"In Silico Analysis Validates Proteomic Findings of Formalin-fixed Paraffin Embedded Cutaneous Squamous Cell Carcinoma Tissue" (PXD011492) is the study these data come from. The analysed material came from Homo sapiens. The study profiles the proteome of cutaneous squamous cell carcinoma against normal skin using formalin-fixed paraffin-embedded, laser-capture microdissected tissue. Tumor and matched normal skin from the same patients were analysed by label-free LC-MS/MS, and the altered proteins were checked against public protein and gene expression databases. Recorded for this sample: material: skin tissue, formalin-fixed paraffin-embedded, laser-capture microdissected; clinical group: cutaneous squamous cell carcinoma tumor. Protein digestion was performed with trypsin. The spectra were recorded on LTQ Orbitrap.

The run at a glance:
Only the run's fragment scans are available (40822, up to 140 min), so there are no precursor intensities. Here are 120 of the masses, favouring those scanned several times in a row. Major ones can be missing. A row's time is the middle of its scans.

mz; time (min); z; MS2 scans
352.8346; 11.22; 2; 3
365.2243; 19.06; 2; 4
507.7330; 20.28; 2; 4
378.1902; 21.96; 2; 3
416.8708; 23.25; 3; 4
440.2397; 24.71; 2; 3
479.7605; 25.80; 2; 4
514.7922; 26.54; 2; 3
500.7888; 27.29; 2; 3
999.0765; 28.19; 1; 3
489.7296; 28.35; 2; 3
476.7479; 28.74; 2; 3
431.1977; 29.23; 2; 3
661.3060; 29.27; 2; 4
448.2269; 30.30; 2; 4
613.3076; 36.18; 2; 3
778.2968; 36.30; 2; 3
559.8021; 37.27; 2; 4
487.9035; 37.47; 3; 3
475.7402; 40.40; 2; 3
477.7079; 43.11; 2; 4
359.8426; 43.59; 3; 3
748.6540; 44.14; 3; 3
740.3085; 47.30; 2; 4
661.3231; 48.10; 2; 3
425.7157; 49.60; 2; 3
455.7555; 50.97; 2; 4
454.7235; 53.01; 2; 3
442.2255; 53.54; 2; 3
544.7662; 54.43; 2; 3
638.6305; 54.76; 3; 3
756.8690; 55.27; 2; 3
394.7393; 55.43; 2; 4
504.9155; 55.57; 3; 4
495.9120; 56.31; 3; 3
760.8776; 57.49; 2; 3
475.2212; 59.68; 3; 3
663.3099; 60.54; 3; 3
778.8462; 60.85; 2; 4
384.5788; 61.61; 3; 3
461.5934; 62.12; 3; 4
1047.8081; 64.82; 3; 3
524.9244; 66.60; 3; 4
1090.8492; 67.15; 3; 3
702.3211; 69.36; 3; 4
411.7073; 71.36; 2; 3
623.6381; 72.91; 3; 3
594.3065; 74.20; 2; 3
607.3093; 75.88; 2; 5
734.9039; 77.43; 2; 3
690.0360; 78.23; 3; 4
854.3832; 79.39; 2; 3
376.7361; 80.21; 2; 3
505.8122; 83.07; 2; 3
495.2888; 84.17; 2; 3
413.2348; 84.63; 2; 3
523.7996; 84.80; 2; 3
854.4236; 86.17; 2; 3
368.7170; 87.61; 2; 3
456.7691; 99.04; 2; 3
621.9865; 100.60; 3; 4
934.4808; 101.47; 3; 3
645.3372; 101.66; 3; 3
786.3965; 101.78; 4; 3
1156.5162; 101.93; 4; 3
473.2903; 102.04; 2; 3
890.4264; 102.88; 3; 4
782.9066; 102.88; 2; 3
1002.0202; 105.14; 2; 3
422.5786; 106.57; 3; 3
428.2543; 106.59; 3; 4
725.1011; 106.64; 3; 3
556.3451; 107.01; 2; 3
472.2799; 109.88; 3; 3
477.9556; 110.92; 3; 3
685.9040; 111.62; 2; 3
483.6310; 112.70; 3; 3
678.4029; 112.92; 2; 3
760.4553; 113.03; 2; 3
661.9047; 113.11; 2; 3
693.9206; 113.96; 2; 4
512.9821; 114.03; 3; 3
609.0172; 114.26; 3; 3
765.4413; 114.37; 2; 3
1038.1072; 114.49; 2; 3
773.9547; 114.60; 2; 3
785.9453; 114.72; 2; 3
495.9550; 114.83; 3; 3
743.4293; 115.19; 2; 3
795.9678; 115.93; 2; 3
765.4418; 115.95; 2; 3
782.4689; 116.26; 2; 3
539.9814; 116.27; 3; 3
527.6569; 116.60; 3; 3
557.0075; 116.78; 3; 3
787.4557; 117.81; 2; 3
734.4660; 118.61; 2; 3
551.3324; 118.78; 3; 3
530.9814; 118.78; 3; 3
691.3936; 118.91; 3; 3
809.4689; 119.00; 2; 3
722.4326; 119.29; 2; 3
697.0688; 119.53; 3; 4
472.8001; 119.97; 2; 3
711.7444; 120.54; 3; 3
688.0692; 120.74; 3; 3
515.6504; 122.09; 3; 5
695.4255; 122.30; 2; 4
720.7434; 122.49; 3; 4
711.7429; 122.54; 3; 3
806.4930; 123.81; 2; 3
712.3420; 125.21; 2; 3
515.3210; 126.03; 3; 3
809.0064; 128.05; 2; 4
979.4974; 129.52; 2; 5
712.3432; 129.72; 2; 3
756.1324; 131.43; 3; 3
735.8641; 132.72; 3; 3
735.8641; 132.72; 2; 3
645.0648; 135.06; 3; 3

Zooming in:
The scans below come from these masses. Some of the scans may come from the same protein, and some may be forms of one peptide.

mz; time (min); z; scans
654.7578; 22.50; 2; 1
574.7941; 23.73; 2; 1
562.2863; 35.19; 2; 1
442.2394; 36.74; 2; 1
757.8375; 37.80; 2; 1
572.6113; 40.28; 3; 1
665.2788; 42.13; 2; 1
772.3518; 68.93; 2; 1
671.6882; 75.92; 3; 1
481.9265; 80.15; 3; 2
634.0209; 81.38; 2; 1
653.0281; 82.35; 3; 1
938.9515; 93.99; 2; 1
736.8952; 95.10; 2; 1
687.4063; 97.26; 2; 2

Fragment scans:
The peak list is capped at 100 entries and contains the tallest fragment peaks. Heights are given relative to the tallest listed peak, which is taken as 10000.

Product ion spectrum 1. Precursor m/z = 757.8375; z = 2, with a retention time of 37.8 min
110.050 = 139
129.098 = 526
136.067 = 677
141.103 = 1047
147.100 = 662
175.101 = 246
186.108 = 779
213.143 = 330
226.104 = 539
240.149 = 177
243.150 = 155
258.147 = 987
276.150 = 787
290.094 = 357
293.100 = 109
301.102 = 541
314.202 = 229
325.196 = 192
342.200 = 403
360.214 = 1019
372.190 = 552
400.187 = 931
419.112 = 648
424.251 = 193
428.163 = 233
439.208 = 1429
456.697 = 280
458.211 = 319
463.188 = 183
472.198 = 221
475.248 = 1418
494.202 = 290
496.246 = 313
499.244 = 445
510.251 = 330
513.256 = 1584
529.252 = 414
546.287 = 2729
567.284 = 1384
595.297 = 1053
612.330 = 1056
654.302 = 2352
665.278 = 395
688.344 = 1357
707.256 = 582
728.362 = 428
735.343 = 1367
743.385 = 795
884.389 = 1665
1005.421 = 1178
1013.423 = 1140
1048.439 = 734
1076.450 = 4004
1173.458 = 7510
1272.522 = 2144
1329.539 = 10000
Peak assignments:
ion	m/z
y2-H2O	258.147
y2	276.150
y3	439.208
b9-H2O(2+)	494.202
y4	510.251
y6	654.302
y12(2+)	665.278
y8	884.389
b9	1005.421
y9	1013.423
b10	1076.450
y10	1173.458
y11	1272.522
y12	1329.539
Possible sequences:
#1 [Carbamidomethyl]-KGVC[Carbamidomethyl]EETSGAYEK (moderate)
#2 K[Carbamidomethyl]GVC[Carbamidomethyl]EETSGAYEK (very low)

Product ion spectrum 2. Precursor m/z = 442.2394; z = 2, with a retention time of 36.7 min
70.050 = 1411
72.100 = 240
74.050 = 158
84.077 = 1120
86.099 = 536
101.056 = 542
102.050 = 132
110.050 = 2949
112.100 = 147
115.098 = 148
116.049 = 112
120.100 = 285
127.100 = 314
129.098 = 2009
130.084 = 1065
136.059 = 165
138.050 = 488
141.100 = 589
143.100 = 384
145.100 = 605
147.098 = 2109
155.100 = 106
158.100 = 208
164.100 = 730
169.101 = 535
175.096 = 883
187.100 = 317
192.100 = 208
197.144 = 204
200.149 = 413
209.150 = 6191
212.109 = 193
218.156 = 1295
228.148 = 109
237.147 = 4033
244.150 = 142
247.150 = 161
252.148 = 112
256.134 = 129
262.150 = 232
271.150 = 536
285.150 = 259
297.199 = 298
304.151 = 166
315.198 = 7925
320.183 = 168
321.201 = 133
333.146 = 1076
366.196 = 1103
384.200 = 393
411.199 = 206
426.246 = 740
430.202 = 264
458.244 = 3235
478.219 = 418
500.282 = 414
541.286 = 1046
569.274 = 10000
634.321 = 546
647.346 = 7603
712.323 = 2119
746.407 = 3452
Peak assignments:
ion	m/z
y1-NH3	130.084
b4-H2O(2+)	212.109
b5(2+)	285.150
y3	315.198
b3-H2O	366.196
b3	384.200
int(FGQP)	430.202
y5	500.282
a5	541.286
b5	569.274
y6	647.346
y7	746.407
Possible sequences:
#1 HVFGQPAK (high)

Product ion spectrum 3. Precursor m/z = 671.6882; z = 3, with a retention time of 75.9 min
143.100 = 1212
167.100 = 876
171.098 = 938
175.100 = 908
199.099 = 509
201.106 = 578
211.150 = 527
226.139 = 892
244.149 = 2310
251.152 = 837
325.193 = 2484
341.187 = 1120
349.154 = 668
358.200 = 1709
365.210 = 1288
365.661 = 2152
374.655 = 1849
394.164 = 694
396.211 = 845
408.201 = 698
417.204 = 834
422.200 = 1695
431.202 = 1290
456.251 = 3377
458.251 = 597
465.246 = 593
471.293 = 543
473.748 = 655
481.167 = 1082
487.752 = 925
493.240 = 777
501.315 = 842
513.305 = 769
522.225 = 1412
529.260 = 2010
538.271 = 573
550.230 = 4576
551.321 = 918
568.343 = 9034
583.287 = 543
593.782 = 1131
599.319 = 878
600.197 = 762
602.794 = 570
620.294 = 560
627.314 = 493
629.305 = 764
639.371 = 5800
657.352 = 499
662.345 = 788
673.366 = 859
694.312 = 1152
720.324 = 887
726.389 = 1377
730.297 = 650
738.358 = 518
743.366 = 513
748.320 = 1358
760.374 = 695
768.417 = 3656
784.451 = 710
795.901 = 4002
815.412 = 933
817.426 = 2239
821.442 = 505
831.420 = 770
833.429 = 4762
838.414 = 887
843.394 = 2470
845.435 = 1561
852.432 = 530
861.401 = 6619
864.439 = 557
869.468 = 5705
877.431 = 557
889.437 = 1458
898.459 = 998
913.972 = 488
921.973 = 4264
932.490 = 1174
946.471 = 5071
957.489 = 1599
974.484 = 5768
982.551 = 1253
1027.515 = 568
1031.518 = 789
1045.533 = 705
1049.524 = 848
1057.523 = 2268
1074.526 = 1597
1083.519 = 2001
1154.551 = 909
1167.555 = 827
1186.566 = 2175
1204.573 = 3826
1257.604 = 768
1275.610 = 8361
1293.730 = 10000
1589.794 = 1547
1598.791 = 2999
Peak assignments:
ion	m/z
y3-NH3	341.187
y3	358.200
y4	471.293
int(EH[Carbamidomethyl]PT)	522.225
y5-NH3	551.321
y5	568.343
y6	639.371
b6	720.324
int(PEEH[Carbamidomethyl]PT)	748.320
y7	768.417
y8-NH3	852.432
y15-H2O(2+)	864.439
y8	869.468
y16(2+)	921.973
y17(2+)	957.489
y9	982.551
b9	1031.518
y12	1293.730
Possible sequences:
#1 VAPEEH[Carbamidomethyl]PTLLTEAPLNPK (low)
#2 VAPE[Carbamidomethyl]EHPTLLTEAPLNPK (very low)
#3 VAPEE[Carbamidomethyl]HPTLLTEAPLNPK (very low)

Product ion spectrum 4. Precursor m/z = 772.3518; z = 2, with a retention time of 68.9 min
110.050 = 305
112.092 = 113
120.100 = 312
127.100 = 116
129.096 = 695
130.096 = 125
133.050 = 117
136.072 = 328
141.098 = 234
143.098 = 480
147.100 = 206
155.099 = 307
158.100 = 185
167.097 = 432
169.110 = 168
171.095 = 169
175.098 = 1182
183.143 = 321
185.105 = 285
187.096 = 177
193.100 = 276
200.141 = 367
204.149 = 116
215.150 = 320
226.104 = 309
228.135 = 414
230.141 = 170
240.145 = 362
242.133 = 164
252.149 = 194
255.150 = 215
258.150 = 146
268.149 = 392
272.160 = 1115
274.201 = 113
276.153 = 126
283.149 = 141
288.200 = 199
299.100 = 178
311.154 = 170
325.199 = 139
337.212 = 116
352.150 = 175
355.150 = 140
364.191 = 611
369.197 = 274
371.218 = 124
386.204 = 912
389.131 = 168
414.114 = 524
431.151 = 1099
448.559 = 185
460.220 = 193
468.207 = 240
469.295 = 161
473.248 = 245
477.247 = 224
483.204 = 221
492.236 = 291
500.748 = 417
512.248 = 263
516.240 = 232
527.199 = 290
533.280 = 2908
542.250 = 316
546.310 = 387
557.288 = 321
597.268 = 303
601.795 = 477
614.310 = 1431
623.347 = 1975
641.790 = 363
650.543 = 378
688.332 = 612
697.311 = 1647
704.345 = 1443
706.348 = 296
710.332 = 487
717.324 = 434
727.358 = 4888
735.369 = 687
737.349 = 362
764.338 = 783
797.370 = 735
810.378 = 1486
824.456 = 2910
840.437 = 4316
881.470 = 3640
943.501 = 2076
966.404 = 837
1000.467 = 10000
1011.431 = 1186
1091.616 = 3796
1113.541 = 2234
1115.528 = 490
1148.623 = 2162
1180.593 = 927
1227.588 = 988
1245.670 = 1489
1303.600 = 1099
Peak assignments:
ion	m/z
y2-NH3	255.150
b3-H2O	299.100
b4	431.151
y7-NH3(2+)	492.236
y7(2+)	500.748
b5-NH3	527.199
y4	533.280
y8(2+)	557.288
y9(2+)	614.310
y5-NH3	710.332
y5	727.358
y6	840.437
y7	1000.467
b8	1011.431
y8	1113.541
y9	1227.588
Possible sequences:
#1 DSNNLC[Carbamidomethyl]LH[Carbamidomethyl]FNPR (high)

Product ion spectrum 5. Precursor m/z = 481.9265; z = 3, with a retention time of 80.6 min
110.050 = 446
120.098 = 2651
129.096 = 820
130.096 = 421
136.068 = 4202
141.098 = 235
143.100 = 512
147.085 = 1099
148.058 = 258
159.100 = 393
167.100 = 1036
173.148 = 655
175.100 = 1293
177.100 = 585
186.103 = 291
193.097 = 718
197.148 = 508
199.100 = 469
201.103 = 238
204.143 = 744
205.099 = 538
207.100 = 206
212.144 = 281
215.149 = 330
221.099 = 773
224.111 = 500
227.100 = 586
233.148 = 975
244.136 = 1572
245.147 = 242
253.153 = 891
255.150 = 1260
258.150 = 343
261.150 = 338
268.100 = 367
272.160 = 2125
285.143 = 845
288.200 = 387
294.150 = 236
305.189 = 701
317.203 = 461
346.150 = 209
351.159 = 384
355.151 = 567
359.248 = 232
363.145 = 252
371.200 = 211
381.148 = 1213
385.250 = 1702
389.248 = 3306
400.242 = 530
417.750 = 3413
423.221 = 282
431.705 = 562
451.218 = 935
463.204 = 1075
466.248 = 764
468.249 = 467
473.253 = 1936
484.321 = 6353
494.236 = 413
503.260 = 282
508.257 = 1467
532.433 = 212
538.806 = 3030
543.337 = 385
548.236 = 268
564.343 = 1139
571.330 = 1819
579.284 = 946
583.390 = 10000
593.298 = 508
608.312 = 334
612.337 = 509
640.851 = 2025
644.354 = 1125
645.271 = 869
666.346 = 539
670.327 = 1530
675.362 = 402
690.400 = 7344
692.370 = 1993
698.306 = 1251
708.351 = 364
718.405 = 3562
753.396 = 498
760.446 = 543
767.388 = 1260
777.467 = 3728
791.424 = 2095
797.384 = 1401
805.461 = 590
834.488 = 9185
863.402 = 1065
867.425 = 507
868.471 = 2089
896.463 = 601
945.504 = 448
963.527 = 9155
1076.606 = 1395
Peak assignments:
ion	m/z
a2	193.097
int(EGH[Carbamidomethyl])	381.148
y3	385.250
y7(2+)	417.750
y8-H2O(2+)	473.253
y4	484.321
y9(2+)	538.806
y5	583.390
y10(2+)	612.337
y11(2+)	640.851
y6-NH3	760.446
y6	777.467
y7	834.488
y8-H2O	945.504
y8	963.527
y9	1076.606
Possible sequences:
#1 YGFIEGH[Carbamidomethyl]VVIPR (high)

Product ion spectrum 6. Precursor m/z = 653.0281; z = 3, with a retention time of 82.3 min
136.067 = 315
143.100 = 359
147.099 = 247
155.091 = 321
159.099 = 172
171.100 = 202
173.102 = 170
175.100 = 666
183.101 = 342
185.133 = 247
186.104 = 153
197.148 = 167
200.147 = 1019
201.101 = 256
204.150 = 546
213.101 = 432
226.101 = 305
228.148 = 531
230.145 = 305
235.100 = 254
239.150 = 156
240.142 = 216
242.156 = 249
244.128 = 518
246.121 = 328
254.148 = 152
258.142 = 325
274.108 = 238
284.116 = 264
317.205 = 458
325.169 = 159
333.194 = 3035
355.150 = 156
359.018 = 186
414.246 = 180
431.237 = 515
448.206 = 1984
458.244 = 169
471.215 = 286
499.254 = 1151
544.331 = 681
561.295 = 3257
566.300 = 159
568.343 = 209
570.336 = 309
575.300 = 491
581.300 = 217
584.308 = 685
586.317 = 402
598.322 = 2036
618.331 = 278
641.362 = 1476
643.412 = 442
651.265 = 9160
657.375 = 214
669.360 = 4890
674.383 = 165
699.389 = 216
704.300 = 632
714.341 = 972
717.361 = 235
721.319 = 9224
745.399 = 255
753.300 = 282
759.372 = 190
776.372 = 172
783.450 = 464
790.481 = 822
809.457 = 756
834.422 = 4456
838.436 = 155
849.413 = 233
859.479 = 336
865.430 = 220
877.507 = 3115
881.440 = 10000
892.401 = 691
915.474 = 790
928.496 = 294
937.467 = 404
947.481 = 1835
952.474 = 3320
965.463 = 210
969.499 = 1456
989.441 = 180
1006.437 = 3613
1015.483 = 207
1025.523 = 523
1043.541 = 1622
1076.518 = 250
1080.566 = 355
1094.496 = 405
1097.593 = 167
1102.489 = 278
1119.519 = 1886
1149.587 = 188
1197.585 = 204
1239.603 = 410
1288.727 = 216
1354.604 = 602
Peak assignments:
ion	m/z
b2-NH3	239.150
b4	499.254
y5	544.331
b11-H2O(2+)	575.300
b5-NH3	581.300
b11(2+)	584.308
b5	598.322
y6	643.412
b6	669.360
y7	790.481
y8	877.507
b8	881.440
b9	952.474
b10	1080.566
b11-H2O	1149.587
y12	1288.727
Possible sequences:
#1 VRGE[Carbamidomethyl]VAPDAKSFVLNLGK (very low)
#2 [Carbamidomethyl]-VRGEVAPDAKSFVLNLGK (very low)

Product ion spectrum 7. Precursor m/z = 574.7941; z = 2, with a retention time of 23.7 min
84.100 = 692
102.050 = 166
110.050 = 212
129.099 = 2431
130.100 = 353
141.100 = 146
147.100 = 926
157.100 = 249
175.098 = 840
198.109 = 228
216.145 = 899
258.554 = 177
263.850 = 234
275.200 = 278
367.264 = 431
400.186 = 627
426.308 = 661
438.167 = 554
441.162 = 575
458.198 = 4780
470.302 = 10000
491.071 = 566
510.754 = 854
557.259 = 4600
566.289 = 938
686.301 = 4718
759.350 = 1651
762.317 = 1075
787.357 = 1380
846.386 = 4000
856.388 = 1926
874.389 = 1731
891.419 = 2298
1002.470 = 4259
Peak assignments:
ion	m/z
y2	275.200
b4-NH3	441.162
b4	458.198
b5	557.259
prec-NH3(2+)	566.289
b6	686.301
b7	787.357
a8	846.386
b8-H2O	856.388
b8	874.389
b9	1002.470
Possible sequences:
#1 RGEDVETSKK (very high)

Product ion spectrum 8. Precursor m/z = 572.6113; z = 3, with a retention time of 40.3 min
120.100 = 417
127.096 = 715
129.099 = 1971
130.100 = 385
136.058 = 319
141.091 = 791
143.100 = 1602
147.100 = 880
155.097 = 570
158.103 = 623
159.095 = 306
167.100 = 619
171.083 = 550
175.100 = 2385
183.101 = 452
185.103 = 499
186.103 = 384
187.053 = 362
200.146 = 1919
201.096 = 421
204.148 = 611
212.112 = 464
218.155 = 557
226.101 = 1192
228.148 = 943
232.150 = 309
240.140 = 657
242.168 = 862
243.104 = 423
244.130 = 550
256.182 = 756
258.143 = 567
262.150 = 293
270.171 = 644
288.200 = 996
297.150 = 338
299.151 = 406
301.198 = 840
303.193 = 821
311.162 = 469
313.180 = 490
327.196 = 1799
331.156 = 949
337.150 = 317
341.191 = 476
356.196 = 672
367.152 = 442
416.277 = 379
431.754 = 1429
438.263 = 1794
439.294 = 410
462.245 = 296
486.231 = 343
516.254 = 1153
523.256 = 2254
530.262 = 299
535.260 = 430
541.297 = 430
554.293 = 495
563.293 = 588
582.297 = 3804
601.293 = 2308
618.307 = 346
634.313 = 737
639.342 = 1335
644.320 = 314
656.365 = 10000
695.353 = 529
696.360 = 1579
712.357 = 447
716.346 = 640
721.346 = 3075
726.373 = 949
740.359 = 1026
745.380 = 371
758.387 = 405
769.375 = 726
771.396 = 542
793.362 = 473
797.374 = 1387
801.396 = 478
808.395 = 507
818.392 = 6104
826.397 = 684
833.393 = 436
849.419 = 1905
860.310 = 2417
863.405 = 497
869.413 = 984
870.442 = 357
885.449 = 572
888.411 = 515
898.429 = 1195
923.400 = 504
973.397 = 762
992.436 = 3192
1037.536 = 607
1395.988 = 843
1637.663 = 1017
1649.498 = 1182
Peak assignments:
ion	m/z
y2	262.150
y11-H2O(2+)	523.256
y5-NH3	530.262
b5	582.297
y6	634.313
y15(2+)	716.346
y7	721.346
b7	740.359
y8	818.392
a9	870.442
b9	898.429
Possible sequences:
#1 [Carbamidomethyl]-RAAPEASGTPSSDAVSR (very low)

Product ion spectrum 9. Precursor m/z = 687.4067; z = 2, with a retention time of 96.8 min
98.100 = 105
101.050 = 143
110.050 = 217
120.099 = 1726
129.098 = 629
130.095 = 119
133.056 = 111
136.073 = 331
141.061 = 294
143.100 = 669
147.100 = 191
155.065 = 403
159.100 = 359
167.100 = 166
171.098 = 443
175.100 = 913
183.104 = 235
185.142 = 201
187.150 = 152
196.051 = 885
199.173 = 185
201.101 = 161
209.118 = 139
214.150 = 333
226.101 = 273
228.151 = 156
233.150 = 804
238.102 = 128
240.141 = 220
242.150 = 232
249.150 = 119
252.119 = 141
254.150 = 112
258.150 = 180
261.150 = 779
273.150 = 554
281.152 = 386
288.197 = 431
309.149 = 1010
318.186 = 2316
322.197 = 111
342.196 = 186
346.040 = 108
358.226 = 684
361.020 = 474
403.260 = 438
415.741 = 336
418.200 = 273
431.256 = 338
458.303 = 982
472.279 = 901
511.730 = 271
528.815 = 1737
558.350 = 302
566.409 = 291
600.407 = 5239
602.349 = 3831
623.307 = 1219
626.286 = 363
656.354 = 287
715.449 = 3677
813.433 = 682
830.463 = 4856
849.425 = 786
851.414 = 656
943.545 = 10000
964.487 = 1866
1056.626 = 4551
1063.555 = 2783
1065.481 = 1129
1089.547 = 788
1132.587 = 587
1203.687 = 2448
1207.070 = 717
Peak assignments: nothing assigned
Possible sequences: no peptide assigned

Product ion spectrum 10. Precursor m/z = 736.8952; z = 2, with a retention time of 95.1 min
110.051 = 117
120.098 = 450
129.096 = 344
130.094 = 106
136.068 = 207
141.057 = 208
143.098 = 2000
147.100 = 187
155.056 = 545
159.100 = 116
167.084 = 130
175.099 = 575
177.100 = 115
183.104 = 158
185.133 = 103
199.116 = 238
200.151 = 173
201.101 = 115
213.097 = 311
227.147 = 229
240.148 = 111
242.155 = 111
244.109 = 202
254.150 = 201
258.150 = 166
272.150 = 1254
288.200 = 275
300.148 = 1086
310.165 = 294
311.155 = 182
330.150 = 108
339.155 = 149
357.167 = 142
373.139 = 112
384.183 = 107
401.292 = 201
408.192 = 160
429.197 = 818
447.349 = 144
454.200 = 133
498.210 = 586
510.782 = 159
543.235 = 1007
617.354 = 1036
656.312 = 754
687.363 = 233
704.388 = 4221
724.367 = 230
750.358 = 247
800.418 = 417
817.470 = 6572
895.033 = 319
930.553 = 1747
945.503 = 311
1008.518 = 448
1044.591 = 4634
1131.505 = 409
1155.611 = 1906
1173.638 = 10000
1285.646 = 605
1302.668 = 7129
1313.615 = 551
Peak assignments:
ion	m/z
y2	288.200
b2	300.148
b3	429.197
b4	543.235
y5	617.354
b5	656.312
y6-NH3	687.363
y6	704.388
y7	817.470
y8	930.553
y9	1044.591
y10-H2O	1155.611
y10	1173.638
y11-NH3	1285.646
y11	1302.668
Possible sequences:
#1 [Carbamidomethyl]-IEENILSSELLR (high)

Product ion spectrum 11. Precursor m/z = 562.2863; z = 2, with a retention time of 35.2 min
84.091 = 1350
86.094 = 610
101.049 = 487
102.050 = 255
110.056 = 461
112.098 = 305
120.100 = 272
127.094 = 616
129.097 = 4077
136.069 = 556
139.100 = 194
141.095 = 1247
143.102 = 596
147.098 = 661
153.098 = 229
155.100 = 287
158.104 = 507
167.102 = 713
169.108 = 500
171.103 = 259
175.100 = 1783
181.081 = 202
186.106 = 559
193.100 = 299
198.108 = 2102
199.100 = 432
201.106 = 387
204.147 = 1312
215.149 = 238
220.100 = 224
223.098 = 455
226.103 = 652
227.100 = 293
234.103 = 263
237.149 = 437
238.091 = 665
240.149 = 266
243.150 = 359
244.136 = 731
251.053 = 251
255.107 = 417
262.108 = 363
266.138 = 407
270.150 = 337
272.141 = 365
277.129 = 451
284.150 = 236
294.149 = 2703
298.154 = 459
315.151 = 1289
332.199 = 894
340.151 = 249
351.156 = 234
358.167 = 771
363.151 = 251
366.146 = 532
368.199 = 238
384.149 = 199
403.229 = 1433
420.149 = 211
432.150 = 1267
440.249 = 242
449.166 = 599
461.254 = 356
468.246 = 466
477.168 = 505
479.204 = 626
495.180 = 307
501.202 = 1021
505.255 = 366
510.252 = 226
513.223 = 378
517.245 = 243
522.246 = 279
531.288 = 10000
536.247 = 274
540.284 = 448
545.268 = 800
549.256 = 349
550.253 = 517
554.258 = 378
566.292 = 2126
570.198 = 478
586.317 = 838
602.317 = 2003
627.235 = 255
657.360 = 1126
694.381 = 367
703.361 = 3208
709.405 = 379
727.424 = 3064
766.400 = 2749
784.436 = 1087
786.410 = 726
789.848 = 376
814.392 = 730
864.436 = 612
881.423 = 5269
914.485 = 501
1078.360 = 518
Peak assignments:
ion	m/z
immonium L/I	86.094
a2	215.149
b2	243.150
b3	358.167
b5-H2O	540.284
y4-NH3	549.256
y4	566.292
y6	766.400
b7	786.410
y7	881.423
Possible sequences:
#1 NKDSIDLYR (moderate)

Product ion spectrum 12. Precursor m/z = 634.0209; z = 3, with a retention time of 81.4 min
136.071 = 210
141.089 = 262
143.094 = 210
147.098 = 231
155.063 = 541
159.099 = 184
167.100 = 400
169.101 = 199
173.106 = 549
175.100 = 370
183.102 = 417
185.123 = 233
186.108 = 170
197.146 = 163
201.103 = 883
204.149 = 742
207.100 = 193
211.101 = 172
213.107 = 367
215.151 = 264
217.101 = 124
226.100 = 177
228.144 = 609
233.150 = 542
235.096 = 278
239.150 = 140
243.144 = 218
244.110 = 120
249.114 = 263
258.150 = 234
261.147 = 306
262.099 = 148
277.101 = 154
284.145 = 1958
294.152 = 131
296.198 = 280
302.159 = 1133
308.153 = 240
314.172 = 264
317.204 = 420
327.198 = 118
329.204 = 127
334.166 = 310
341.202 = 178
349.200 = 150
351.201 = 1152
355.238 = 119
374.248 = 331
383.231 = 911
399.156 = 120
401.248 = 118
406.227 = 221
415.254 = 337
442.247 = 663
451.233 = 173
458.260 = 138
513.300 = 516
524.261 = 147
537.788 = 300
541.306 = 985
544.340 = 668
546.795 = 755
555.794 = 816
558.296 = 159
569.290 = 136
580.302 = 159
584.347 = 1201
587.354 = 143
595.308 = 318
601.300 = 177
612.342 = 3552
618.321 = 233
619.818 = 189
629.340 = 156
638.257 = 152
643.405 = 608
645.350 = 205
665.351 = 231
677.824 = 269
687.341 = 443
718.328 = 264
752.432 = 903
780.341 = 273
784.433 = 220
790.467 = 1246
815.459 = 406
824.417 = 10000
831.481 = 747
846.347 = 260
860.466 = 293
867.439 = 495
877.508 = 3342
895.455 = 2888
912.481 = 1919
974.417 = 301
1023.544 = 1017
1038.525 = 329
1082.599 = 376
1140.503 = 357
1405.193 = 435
Peak assignments:
ion	m/z
b4-NH3(2+)	213.107
b2-NH3	239.150
int(VLN)	327.198
b5	541.306
y5	544.340
b11-H2O(2+)	546.795
b11(2+)	555.794
a6	584.347
b6-NH3	595.308
b6	612.342
y6	643.405
y7	790.467
b8	824.417
y8	877.508
b9	895.455
b10	1023.544
Possible sequences:
#1 VRGEVAPDAKSFVLNLGK (very high)

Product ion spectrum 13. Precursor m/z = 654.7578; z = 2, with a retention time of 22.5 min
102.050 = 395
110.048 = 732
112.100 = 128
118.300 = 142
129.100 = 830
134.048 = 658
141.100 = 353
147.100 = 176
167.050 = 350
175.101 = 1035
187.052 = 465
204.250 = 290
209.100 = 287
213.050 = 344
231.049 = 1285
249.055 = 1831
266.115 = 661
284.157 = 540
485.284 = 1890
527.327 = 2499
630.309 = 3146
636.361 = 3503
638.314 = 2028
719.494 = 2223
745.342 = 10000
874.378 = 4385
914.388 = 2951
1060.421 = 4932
Peak assignments:
ion	m/z
b5	630.309
b6	745.342
b7	874.378
b8-NH3	914.388
Possible sequences:
#1 KRETDDEGEDD (high)

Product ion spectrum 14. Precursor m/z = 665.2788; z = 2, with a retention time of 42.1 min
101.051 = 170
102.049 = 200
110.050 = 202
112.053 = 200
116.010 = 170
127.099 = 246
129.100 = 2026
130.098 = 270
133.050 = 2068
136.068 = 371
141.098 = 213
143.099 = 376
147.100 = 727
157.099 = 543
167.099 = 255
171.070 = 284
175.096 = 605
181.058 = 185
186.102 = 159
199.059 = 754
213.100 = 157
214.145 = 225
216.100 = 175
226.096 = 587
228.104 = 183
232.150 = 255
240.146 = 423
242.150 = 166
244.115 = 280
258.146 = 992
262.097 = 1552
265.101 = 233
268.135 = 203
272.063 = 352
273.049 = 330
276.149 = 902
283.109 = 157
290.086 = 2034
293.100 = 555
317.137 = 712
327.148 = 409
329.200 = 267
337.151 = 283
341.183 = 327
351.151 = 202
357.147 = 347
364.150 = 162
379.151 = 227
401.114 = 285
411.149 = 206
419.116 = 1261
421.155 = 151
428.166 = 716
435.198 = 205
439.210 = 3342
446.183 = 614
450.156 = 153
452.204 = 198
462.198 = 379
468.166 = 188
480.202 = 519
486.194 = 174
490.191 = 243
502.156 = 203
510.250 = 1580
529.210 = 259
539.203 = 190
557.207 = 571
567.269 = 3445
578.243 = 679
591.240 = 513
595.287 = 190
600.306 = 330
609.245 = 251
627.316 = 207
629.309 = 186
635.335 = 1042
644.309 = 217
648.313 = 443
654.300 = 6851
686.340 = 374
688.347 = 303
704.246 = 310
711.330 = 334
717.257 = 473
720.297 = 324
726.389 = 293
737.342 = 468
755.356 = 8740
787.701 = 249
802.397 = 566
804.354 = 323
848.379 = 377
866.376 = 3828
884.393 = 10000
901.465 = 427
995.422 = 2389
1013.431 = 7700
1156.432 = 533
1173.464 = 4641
Peak assignments:
ion	m/z
a2	129.100
b2	157.099
y2-H2O	258.146
y2	276.149
int(C[Carbamidomethyl]EE)	419.116
y3	439.210
y4	510.250
b5-H2O	557.207
y5	567.269
y6	654.300
y7-H2O	737.342
y7	755.356
y8-H2O	866.376
y8	884.393
y9-H2O	995.422
y9	1013.431
y10-NH3	1156.432
y10	1173.464
Possible sequences:
#1 GVC[Carbamidomethyl]EETSGAYEK (very high)

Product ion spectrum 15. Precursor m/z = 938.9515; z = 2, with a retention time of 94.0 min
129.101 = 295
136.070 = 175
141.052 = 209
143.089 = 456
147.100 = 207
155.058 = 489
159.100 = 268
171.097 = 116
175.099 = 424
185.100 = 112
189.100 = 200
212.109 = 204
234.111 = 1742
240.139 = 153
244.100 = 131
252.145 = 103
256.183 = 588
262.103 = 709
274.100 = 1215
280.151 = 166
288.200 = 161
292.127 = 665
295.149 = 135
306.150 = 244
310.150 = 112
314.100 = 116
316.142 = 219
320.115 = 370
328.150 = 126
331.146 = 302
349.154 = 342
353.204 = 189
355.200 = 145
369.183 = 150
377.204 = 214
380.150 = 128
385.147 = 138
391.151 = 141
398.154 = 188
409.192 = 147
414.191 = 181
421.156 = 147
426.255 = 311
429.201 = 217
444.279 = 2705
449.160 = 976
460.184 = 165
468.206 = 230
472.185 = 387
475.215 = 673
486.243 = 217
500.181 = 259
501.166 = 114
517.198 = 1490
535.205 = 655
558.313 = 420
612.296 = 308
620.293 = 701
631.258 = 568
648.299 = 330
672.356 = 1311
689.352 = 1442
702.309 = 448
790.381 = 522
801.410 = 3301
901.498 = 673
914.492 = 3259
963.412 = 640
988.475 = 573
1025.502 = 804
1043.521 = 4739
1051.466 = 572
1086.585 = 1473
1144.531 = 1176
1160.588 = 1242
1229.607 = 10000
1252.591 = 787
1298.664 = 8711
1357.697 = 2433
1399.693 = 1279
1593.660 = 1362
Peak assignments:
ion	m/z
y1-H2O	129.101
int(SEG)	274.100
b3-H2O	331.146
b3	349.154
y4	444.279
b4-H2O	460.184
b5-H2O	517.198
b5	535.205
y5	558.313
b6	648.299
y6	672.356
y7	801.410
y8	914.492
b8	963.412
y9-H2O	1025.502
y9	1043.521
y10	1229.607
y12	1399.693
Possible sequences:
#1 [Carbamidomethyl]-GFSEGLWEIENNPTVK (very low)
#2 GFSE[Carbamidomethyl]GLWEIENNPTVK (very low)

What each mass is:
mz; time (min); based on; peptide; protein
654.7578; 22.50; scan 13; KRETDDEGEDD; ANP32B
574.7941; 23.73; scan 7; RGEDVETSKK; EDF1
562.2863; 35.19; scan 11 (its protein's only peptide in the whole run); NKDSIDLYR (uncertain); CYP3A43, if the peptide is right (rests on one peptide)
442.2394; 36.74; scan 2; HVFGQPAK; CORO1A
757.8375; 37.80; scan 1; [Carbamidomethyl]-KGVC[Carbamidomethyl]EETSGAYEK (site uncertain); AMBP
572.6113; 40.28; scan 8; [Carbamidomethyl]-RAAPEASGTPSSDAVSR (only a guess); CORO1A, if the peptide is right
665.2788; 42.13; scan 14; GVC[Carbamidomethyl]EETSGAYEK; AMBP
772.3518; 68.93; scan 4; DSNNLC[Carbamidomethyl]LH[Carbamidomethyl]FNPR; LGALS1
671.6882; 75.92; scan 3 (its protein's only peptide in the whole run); VAPEEH[Carbamidomethyl]PTLLTEAPLNPK (only a guess); ACTA1 (or a close relative), if the peptide is right (rests on one peptide)
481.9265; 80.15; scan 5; YGFIEGH[Carbamidomethyl]VVIPR; CD44
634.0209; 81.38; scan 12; VRGEVAPDAKSFVLNLGK; LGALS1
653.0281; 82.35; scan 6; VRGE[Carbamidomethyl]VAPDAKSFVLNLGK (only a guess); LGALS1, if the peptide is right
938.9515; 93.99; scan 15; [Carbamidomethyl]-GFSEGLWEIENNPTVK (only a guess); HDGF, if the peptide is right
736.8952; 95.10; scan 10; [Carbamidomethyl]-IEENILSSELLR; DSG3
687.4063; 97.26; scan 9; no label; -

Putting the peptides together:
- Scans 1 and 14: 2 peptides of Protein AMBP (AMBP, P02760). These scans cover residues 88-100 of its 352 residues.
- Scans 4 and 12: 2 peptides of Galectin-1 (LGALS1, P09382). These scans cover residues 20-49 of its 135 residues. Scan 6 may belong here too.